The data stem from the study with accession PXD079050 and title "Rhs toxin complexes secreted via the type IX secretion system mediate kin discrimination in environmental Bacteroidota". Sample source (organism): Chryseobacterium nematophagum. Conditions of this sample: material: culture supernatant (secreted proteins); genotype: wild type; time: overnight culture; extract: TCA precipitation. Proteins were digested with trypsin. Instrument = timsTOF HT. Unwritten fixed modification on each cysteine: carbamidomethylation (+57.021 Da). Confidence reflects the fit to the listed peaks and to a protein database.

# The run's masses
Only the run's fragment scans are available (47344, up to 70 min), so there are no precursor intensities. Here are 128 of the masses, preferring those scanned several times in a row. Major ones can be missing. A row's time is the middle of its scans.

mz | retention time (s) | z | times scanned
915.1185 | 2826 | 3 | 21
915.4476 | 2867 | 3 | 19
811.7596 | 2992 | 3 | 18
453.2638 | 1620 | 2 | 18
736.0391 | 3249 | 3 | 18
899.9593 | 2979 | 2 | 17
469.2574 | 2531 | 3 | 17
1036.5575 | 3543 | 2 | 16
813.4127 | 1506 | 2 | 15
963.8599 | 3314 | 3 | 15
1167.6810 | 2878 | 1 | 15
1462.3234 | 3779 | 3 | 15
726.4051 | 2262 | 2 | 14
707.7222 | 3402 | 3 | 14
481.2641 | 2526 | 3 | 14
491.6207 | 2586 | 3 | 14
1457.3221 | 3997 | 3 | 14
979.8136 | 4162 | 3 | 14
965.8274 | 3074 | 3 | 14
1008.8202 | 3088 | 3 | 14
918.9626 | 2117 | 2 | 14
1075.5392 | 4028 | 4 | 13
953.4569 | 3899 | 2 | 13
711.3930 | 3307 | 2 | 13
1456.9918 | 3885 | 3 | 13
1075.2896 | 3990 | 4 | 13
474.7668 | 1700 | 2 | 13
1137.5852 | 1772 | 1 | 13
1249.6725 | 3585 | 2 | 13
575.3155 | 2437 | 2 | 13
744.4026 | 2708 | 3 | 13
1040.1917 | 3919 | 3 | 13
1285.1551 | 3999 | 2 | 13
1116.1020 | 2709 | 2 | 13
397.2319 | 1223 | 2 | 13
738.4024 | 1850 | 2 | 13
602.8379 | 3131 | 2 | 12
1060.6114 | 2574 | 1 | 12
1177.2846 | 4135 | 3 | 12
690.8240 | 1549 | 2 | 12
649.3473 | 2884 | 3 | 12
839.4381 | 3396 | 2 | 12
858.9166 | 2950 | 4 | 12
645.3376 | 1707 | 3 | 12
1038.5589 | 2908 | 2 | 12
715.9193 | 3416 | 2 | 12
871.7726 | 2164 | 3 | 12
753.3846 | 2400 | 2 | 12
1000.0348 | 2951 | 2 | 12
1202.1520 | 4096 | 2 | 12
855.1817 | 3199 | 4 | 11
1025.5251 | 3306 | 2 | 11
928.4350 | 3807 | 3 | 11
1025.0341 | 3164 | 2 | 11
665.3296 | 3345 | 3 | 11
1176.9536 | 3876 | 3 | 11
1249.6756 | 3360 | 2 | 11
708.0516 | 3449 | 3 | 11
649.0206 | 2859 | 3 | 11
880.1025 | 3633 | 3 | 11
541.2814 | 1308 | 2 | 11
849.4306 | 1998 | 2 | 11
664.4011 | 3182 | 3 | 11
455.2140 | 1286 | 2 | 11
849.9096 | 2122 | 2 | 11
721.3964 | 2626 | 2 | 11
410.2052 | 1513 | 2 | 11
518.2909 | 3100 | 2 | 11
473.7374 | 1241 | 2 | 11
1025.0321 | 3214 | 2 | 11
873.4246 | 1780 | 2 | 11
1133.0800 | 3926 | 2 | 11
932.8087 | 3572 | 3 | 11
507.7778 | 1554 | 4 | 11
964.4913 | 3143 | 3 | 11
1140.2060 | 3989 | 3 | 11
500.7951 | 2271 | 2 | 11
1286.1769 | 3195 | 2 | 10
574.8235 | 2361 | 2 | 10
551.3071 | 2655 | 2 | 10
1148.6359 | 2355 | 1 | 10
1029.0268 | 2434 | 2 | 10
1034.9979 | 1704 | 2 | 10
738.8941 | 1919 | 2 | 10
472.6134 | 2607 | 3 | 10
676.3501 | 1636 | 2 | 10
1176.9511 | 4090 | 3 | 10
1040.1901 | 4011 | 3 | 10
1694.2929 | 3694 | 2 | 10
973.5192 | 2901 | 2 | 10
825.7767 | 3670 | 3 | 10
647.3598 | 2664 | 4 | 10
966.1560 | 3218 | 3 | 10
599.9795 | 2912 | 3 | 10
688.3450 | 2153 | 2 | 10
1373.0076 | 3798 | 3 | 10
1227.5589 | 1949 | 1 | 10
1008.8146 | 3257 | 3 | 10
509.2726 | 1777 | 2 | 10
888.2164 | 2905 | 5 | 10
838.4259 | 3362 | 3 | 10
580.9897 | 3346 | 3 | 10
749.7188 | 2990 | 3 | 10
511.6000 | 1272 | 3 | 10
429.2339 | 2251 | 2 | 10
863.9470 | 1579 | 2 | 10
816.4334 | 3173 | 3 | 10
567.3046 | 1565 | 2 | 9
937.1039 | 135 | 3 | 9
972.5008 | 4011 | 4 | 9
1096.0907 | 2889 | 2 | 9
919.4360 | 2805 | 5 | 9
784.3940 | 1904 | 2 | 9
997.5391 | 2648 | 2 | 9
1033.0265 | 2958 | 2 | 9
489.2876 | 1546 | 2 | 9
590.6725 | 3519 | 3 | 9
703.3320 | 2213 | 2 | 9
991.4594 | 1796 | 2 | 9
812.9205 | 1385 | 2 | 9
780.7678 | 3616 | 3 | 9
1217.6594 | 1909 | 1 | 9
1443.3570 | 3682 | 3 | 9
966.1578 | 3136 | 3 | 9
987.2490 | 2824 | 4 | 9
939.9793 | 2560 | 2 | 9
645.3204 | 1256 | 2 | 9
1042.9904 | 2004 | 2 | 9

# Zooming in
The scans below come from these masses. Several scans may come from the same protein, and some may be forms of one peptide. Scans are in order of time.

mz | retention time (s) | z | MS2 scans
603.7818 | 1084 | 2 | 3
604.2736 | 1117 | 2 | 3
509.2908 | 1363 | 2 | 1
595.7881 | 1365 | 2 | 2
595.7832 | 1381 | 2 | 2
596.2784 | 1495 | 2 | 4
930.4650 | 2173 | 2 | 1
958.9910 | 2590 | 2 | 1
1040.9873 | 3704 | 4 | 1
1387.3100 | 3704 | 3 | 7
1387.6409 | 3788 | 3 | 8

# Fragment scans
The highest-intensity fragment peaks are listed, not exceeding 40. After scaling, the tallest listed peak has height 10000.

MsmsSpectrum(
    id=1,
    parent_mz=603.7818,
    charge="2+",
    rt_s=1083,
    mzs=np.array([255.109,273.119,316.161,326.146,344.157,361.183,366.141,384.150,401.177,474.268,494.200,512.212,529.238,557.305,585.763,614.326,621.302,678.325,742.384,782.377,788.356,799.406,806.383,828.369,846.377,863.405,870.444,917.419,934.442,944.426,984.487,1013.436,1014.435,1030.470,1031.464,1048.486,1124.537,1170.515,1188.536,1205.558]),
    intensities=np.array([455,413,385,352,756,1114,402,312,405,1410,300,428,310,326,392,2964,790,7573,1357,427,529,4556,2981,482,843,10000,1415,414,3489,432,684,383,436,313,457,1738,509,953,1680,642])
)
Assignment: GTNAGQGM[Oxidation]LEGR (secure, 99%)
Fragment assignments:
- 255.109: b3-18
- 273.119: b3
- 316.161: a4
- 326.146: b4-18
- 344.157: b4
- 361.183: y3
- 384.150: b5-17
- 401.177: b5
- 474.268: y4
- 512.212: b6-17
- 529.238: b6
- 557.305: y5-64
- 614.326: y6-64
- 621.302: y5
- 678.325: y6
- 742.384: y7-64
- 782.377: b9-64
- 799.406: y8-64
- 806.383: y7
- 828.369: b9-18
- 846.377: b9
- 863.405: y8
- 870.444: y9-64
- 917.419: y9-17
- 934.442: y9
- 984.487: y10-64
- 1014.435: b11-18
- 1030.470: y10-18
- 1031.464: y10-17
- 1048.486: y10

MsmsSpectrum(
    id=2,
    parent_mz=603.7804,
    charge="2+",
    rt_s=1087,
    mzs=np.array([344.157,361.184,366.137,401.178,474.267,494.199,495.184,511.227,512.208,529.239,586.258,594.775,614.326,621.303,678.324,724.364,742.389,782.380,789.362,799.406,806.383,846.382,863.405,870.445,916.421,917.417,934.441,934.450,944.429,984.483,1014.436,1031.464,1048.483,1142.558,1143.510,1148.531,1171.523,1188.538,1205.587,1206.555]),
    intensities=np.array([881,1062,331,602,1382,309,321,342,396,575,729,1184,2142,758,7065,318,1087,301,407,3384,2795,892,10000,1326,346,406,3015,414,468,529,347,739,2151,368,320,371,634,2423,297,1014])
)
The same precursor as scan 1 and at about the same time. Shared peaks include that scan's y3, y4, y5, y6, y7, y8, y9 and y10.
Assignment: GTNAGQGM[Oxidation]LEGR (secure, 99%)
Fragment assignments:
- 344.157: b4
- 361.184: y3
- 401.178: b5
- 474.267: y4
- 511.227: b6-18
- 512.208: b6-17
- 529.239: b6
- 586.258: b7
- 594.775: p-18^2+
- 614.326: y6-64
- 621.303: y5
- 678.324: y6
- 742.389: y7-64
- 782.380: b9-64
- 789.362: y7-17
- 799.406: y8-64
- 806.383: y7
- 846.382: b9
- 863.405: y8
- 870.445: y9-64
- 917.417: y9-17
- 934.441: y9
- 984.483: y10-64
- 1014.436: b11-18
- 1031.464: y10-17
- 1048.483: y10
- 1206.555: p

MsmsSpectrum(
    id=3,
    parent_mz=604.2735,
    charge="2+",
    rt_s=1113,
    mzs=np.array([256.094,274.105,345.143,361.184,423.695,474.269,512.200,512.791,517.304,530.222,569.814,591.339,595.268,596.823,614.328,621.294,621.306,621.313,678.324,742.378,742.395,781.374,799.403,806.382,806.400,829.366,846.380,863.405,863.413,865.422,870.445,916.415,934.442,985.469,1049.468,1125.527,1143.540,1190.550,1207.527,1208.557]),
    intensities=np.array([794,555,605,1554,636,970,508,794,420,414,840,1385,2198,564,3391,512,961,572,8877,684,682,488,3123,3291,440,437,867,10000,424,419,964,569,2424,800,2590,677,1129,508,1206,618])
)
Compared with scan 1, this peptide measures about 0.98 Da heavier. Recurring here: that scan's y3, y4, y5, y6, y7, y8 and y9. Shifted by that mass: scan 1's b3 to 274.105, b4 to 345.143, b6 to 530.222, y10 to 1049.468.
Assignment: GTN[Deamidated]AGQGM[Oxidation]LEGR (secure, 99%)
Fragment assignments:
- 256.094: b3-18
- 274.105: b3
- 345.143: b4
- 361.184: y3
- 423.695: y8-17^2+
- 474.269: y4
- 530.222: b6
- 595.268: p-18^2+
- 614.328: y6-64
- 621.306: y5
- 678.324: y6
- 799.403: y8-64
- 806.382: y7
- 846.380: y8-17
- 863.405: y8
- 870.445: y9-64
- 934.442: y9
- 985.469: y10-64
- 1049.468: y10

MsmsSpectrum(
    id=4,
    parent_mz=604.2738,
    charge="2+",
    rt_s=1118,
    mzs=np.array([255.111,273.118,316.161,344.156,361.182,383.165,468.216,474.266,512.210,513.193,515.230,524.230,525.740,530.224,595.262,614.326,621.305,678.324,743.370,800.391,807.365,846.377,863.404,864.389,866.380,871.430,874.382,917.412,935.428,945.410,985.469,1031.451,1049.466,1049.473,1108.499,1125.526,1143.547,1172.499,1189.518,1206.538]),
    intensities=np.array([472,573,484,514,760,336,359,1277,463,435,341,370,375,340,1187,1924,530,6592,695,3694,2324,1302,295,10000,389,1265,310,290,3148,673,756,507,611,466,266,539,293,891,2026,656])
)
Same precursor as scan 3 and at about the same time. A modification may sit on another residue here, which would move the fragments between the two sites. Recurring here: scan 3's b6, y3, y4, y5, y6 and y10.
Assignment: GTNAGQ[Deamidated]GM[Oxidation]LEGR (secure, 99%)
Fragment assignments:
- 255.111: b3-18
- 273.118: b3
- 316.161: a4
- 344.156: b4
- 361.182: y3
- 383.165: b5-18
- 468.216: y9^2+
- 474.266: y4
- 512.210: b6-18
- 513.193: b6-17
- 530.224: b6
- 595.262: p-18^2+
- 614.326: y6-64
- 621.305: y5
- 678.324: y6
- 743.370: y7-64
- 800.391: y8-64
- 807.365: y7
- 846.377: y8-18
- 864.389: y8
- 871.430: y9-64
- 917.412: y9-18
- 935.428: y9
- 985.469: y10-64
- 1031.451: y10-18
- 1049.466: y10

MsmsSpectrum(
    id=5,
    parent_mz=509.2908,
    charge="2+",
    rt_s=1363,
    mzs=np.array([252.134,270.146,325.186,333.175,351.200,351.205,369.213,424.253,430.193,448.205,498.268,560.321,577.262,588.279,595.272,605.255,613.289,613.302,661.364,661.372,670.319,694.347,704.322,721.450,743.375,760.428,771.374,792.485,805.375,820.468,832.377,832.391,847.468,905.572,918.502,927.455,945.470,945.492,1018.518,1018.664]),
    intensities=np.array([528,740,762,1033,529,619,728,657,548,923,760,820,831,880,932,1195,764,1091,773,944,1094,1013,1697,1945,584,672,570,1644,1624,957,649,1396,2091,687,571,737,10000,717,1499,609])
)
Assignment: VASVTHYIK (probable, 90%)
Fragment assignments:
- 560.321: y4
- 661.364: y5
- 760.428: y6
- 847.468: y7
- 918.502: y8

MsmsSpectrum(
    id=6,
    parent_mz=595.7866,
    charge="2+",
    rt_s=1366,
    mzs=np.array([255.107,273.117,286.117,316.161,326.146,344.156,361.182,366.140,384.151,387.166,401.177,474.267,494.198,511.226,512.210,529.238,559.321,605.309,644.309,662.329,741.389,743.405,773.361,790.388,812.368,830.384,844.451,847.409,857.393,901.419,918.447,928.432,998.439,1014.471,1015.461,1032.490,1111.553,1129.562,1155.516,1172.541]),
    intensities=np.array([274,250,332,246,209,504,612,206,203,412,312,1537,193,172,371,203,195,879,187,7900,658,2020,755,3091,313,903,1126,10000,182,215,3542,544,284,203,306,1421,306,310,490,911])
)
Relative to scan 2, the neutral mass is about 15.99 Da lighter. Shared peaks include scan 2's b4, b5, b6, y3 and y4. Moved by the same mass: that scan's b9 to 830.384, y5 to 605.309, y6 to 662.329, y7 to 790.388, y8 to 847.409.
Assignment: GTNAGQGMLEGR (secure, 99%)
Fragment assignments:
- 255.107: b3-18
- 273.117: b3
- 316.161: a4
- 326.146: b4-18
- 344.156: b4
- 361.182: y3
- 384.151: b5-17
- 401.177: b5
- 474.267: y4
- 511.226: b6-18
- 512.210: b6-17
- 529.238: b6
- 605.309: y5
- 662.329: y6
- 773.361: y7-17
- 790.388: y7
- 812.368: b9-18
- 830.384: b9
- 847.409: y8
- 901.419: y9-17
- 918.447: y9
- 998.439: b11-18
- 1014.471: y10-18
- 1015.461: y10-17
- 1032.490: y10

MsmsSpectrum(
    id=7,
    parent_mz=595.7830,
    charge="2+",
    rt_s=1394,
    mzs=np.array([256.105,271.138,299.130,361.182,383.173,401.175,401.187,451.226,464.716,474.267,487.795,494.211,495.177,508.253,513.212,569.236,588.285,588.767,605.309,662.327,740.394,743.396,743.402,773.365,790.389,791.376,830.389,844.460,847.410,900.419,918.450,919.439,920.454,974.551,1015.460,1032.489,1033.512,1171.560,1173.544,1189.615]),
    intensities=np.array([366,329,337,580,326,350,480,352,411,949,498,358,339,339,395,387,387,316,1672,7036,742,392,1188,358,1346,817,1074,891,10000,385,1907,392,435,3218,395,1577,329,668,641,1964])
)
The same precursor as scan 6 and at about the same time. Shared peaks include scan 6's y3, y4, y5, y6, y7, y8, y9 and y10.
Assignment: GTNAGQGMLEGR (secure, 99%)
Fragment assignments:
- 361.182: y3
- 383.173: b5-18
- 401.175: b5
- 474.267: y4
- 569.236: b7-17
- 588.285: y5-17
- 605.309: y5
- 662.327: y6
- 773.365: y7-17
- 790.389: y7
- 830.389: b9
- 847.410: y8
- 918.450: y9
- 1015.460: y10-17
- 1032.489: y10

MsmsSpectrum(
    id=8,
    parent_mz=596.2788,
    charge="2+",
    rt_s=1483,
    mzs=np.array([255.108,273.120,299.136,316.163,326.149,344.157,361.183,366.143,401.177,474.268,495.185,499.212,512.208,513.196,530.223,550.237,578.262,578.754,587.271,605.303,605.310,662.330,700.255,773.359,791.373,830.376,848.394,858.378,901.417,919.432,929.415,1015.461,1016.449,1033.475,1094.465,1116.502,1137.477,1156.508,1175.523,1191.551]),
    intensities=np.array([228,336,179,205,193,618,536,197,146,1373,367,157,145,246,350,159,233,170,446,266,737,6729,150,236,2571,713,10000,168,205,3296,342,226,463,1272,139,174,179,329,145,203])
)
Against scan 6, this peptide measures about 0.98 Da heavier. Recurring here: that scan's b3, b4, b5, y3, y4, y5 and y6. Shifted by that mass: scan 6's b6 to 530.223, y7 to 791.373, y8 to 848.394, y9 to 919.432, y10 to 1033.475.
Assignment: GTNAGQ[Deamidated]GMLEGR (secure, 99%)
Fragment assignments:
- 255.108: b3-18
- 273.120: b3
- 316.163: a4
- 326.149: b4-18
- 344.157: b4
- 361.183: y3
- 401.177: b5
- 474.268: y4
- 512.208: b6-18
- 513.196: b6-17
- 530.223: b6
- 587.271: p-18^2+
- 605.310: y5
- 662.330: y6
- 773.359: y7-18
- 791.373: y7
- 830.376: y8-18
- 848.394: y8
- 901.417: y9-18
- 919.432: y9
- 1015.461: y10-18
- 1016.449: y10-17
- 1033.475: y10
- 1116.502: y11-18
- 1191.551: p

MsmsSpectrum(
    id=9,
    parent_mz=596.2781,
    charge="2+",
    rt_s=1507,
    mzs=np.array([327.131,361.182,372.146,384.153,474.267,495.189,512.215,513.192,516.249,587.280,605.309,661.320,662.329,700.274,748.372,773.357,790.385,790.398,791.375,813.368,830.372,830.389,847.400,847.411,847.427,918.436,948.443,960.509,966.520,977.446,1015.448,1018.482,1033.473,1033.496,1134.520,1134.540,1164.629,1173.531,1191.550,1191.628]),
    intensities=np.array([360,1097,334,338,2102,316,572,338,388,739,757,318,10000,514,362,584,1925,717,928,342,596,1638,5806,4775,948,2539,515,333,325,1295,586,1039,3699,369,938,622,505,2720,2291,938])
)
The same precursor as scan 8 and at about the same time. A modification may sit on another residue here, which would move the fragments between the two sites. Recurring here: that scan's y3, y4, y5, y6 and y10.
Assignment: GTN[Deamidated]AGQGMLEGR (secure, 99%)
Fragment assignments:
- 327.131: b4-18
- 361.182: y3
- 384.153: b5-18
- 474.267: y4
- 512.215: b6-18
- 513.192: b6-17
- 605.309: y5
- 662.329: y6
- 700.274: b8-18
- 773.357: y7-17
- 790.385: y7
- 830.389: y8-17
- 847.411: y8
- 918.436: y9
- 1015.448: y10-18
- 1033.473: y10
- 1134.520: y11

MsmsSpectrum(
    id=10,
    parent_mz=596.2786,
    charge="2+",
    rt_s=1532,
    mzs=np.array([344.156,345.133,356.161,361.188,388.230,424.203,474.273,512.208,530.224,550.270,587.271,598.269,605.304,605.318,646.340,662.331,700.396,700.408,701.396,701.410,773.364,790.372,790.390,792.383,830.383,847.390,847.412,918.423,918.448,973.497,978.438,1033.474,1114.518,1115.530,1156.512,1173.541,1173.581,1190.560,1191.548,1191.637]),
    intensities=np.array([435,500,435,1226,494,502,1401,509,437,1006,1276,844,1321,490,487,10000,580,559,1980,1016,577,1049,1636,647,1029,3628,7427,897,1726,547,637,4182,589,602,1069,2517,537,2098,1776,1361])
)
Same precursor as scan 8. A modification may sit on another residue here, which would move the fragments between the two sites. The peaks in common include scan 8's b6, y3, y4, y5, y6 and y10.
Assignment: GTN[Deamidated]AGQGMLEGR (secure, 99%)
Fragment assignments:
- 344.156: y3-17
- 361.188: y3
- 424.203: y8^2+
- 474.273: y4
- 512.208: b6-18
- 530.224: b6
- 587.271: p-18^2+
- 605.304: y5
- 662.331: y6
- 773.364: y7-17
- 790.390: y7
- 830.383: y8-17
- 847.412: y8
- 918.448: y9
- 1033.474: y10
- 1191.548: p

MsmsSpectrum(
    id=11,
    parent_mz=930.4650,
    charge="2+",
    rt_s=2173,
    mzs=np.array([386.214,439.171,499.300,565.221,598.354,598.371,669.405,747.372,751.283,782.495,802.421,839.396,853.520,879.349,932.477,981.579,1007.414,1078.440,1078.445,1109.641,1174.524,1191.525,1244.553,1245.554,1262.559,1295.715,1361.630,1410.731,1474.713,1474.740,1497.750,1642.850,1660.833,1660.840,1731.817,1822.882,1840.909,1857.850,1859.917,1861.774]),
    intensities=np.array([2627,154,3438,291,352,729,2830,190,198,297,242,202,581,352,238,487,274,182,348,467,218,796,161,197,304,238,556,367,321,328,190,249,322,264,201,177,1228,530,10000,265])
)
Assignment: AGAYSDGEQQAIAVLPNR (secure, 99%)
Fragment assignments:
- 386.214: y3
- 499.300: y4
- 565.221: b6
- 598.371: y5
- 669.405: y6
- 751.283: b8
- 782.495: y7
- 853.520: y8
- 879.349: b9
- 981.579: y9
- 1007.414: b10
- 1078.445: b11
- 1109.641: y10
- 1174.524: b12-17
- 1191.525: b12
- 1244.553: b13-18
- 1245.554: b13-17
- 1262.559: b13
- 1295.715: y12
- 1361.630: b14
- 1410.731: y13
- 1474.713: b15
- 1497.750: y14
- 1642.850: y15-18
- 1660.833: y15
- 1859.917: p

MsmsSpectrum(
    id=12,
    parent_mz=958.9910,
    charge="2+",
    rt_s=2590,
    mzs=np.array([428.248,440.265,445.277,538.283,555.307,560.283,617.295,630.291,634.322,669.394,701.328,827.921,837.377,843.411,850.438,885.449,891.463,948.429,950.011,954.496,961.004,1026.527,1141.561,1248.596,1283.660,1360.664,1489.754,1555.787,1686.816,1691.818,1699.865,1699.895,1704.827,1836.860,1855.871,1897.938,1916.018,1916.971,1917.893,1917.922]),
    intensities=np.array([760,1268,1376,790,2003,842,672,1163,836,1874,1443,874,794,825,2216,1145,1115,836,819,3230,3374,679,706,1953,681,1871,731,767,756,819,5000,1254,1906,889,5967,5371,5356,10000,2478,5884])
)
Assignment: VINTQLNNEMESVVAGAK (probable, 90%)
Fragment assignments:
- 428.248: b4
- 445.277: y5
- 669.394: b6
- 891.463: y9
- 1026.527: b9
- 1248.596: y12
- 1489.754: y14
- 1686.816: y16-18
- 1704.827: y16
- 1916.971: p

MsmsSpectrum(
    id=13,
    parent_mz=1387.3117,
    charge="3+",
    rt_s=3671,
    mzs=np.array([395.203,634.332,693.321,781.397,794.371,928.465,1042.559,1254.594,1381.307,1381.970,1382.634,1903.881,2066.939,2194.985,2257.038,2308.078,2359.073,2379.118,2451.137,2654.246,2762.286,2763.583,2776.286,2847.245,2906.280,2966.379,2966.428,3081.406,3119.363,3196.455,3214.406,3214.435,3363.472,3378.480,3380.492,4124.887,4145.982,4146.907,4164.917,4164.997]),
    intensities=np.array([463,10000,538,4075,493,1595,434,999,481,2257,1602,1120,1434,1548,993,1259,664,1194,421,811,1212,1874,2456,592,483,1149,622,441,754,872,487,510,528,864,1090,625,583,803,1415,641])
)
Assignment: SNVGTFSTGLDDPTNFGAALQYTCTNNGNTLFFPAAGYR (probable, 90%)
Fragment assignments:
- 395.203: y3
- 634.332: y6
- 693.321: b7
- 781.397: y7
- 794.371: b8
- 928.465: y8
- 1381.307: p-18^3+
- 1903.881: y17
- 2066.939: y18
- 2194.985: y19
- 2257.038: b22
- 2308.078: y20
- 2379.118: y21
- 2654.246: y24
- 2847.245: b27
- 2966.379: y27
- 3081.406: y28
- 3119.363: b30
- 3196.455: y29
- 3214.435: b31-18

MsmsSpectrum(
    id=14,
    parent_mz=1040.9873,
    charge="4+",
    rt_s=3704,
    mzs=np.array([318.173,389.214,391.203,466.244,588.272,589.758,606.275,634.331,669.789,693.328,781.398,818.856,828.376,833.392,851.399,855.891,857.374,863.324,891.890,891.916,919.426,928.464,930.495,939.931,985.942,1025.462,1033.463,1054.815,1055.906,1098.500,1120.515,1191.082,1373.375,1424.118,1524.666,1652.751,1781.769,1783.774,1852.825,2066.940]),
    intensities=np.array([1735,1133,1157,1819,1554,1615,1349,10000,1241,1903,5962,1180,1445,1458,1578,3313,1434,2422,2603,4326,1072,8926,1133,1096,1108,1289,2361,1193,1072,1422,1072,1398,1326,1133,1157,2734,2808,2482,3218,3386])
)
Assignment: SNVGTFSTGLDDPTNFGAALQYTCTNNGNTLFFPAAGYR selected as M+1 (outside chance, 20%); or SNVGTFSTGLDDPTNFGAALQYTCTNN[Deamidated]GNTLFFPAAGYR (outside chance, 20%); or SNVGTFSTGLDDPTNFGAALQ[Deamidated]YTCTNNGNTLFFPAAGYR (outside chance, 10%); or SNVGTFSTGLDDPTNFGAALQYTCTNNGN[Deamidated]TLFFPAAGYR (outside chance, 5%)
Fragment assignments (best match):
- 391.203: y7^2+
- 466.244: y4
- 588.272: b6-18
- 634.331: y6
- 693.328: b7
- 781.398: y7
- 833.392: b9-18
- 851.399: b9
- 928.464: y8
- 1025.462: y18-17^2+
- 1781.769: b18
- 1852.825: b19
- 2066.940: y18

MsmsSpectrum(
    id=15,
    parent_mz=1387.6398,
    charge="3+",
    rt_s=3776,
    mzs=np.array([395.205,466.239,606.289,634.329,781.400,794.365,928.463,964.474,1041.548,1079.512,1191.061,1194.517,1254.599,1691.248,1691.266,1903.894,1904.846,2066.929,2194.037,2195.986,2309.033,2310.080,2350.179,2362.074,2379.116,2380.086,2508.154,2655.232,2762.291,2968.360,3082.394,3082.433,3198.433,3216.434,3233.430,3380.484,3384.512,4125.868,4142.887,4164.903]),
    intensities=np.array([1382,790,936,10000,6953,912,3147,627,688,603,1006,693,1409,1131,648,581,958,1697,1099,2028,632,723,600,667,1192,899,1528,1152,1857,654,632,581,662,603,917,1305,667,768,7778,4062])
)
Against scan 13, this peptide measures about 0.98 Da heavier. The peaks in common include that scan's b8, y3, y6, y7, y8, y17 and y18. Shifted by that mass: that scan's y19 to 2195.986, y20 to 2309.033, y21 to 2380.086, y24 to 2655.232, y28 to 3082.394.
Assignment: SNVGTFSTGLDDPTNFGAALQ[Deamidated]YTCTNNGNTLFFPAAGYR (uncertain, 50%); or SNVGTFSTGLDDPTNFGAALQYTCTNN[Deamidated]GNTLFFPAAGYR (outside chance, 30%); or SNVGTFSTGLDDPTNFGAALQYTCTNNGN[Deamidated]TLFFPAAGYR (outside chance, 5%)
Fragment assignments (best match):
- 395.205: y3
- 466.239: y4
- 606.289: b6
- 634.329: y6
- 781.400: y7
- 794.365: b8
- 928.463: y8
- 964.474: b10
- 1041.548: y9
- 1079.512: b11
- 1194.517: b12
- 1254.599: y23^2+
- 1903.894: y17
- 2066.929: y18
- 2195.986: y19
- 2309.033: y20
- 2362.074: y21-18
- 2380.086: y21
- 2508.154: y23
- 2655.232: y24
- 3082.394: y28
- 3216.434: b31-17
- 3233.430: b31
- 3380.484: b32

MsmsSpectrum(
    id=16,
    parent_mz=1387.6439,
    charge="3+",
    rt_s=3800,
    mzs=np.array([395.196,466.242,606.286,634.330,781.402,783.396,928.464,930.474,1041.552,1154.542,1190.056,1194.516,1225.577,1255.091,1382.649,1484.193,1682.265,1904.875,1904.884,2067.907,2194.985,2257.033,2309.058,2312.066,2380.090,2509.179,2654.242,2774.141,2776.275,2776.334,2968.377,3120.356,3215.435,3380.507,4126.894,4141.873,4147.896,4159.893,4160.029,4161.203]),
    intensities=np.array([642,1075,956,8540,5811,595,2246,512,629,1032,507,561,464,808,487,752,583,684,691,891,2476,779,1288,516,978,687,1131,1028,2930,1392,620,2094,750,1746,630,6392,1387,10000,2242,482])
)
Assignment: SNVGTFSTGLDDPTNFGAALQYTCTNN[Deamidated]GNTLFFPAAGYR (uncertain, 40%); or SNVGTFSTGLDDPTNFGAALQYTCTNNGNTLFFPAAGYR selected as M+1 (outside chance, 25%); or SNVGTFSTGLDDPTN[Deamidated]FGAALQYTCTNNGNTLFFPAAGYR (outside chance, 10%); or SNVGTFSTGLDDPTNFGAALQYTCTNNGN[Deamidated]TLFFPAAGYR (outside chance, 5%)
Fragment assignments (best match):
- 395.196: y3
- 466.242: y4
- 606.286: b6
- 634.330: y6
- 781.402: y7
- 928.464: y8
- 1041.552: y9
- 1194.516: b12
- 1484.193: y27^2+
- 1904.875: y17
- 2067.907: y18
- 2257.033: b22
- 2309.058: y20
- 2380.090: y21
- 3120.356: b30
- 3215.435: b31-18
- 3380.507: b32

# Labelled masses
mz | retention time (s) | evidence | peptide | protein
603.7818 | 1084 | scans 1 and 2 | GTNAGQGM[Oxidation]LEGR | Fibrobacter succinogenes major paralogous domain-containing protein (A0A3M7LE72)
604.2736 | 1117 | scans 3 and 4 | GTNAGQ[Deamidated]GM[Oxidation]LEGR | Fibrobacter succinogenes major paralogous domain-containing protein (A0A3M7LE72)
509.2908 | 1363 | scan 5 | VASVTHYIK | Alpha-2-macroglobulin domain-containing protein (A0A3M7LAV8)
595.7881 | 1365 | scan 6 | GTNAGQGMLEGR | Fibrobacter succinogenes major paralogous domain-containing protein (A0A3M7LE72)
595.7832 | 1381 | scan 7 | GTNAGQGMLEGR | Fibrobacter succinogenes major paralogous domain-containing protein (A0A3M7LE72)
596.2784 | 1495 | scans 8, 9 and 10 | GTNAGQ[Deamidated]GMLEGR | Fibrobacter succinogenes major paralogous domain-containing protein (A0A3M7LE72)
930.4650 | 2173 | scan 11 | AGAYSDGEQQAIAVLPNR | Alpha-2-macroglobulin domain-containing protein (A0A3M7LAV8)
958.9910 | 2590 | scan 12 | VINTQLNNEMESVVAGAK | Alpha-2-macroglobulin domain-containing protein (A0A3M7LAV8)
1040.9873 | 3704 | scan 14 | SNVGTFSTGLDDPTNFGAALQYTCTNNGNTLFFPAAGYR selected as M+1 (only a guess) | Fibrobacter succinogenes major paralogous domain-containing protein (A0A3M7LE72), if the peptide is right
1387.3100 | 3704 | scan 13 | SNVGTFSTGLDDPTNFGAALQYTCTNNGNTLFFPAAGYR | Fibrobacter succinogenes major paralogous domain-containing protein (A0A3M7LE72)
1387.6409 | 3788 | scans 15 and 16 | SNVGTFSTGLDDPTNFGAALQ[Deamidated]YTCTNNGNTLFFPAAGYR (site uncertain) | Fibrobacter succinogenes major paralogous domain-containing protein (A0A3M7LE72)

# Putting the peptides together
- Scans 1, 2, 3, 4, 6, 7, 8, 9, 10, 13, 15 and 16: 2 peptides of Fibrobacter succinogenes major paralogous domain-containing protein (D1632_03365, A0A3M7LE72). These scans cover residues 357-407 of its 454 residues. Scan 14 may belong here too.
- Scans 5, 11 and 12: 3 peptides of Alpha-2-macroglobulin domain-containing protein (D1632_08670, A0A3M7LAV8). These scans cover residues 569-586, 767-775 and 1336-1353 of its 1952 residues.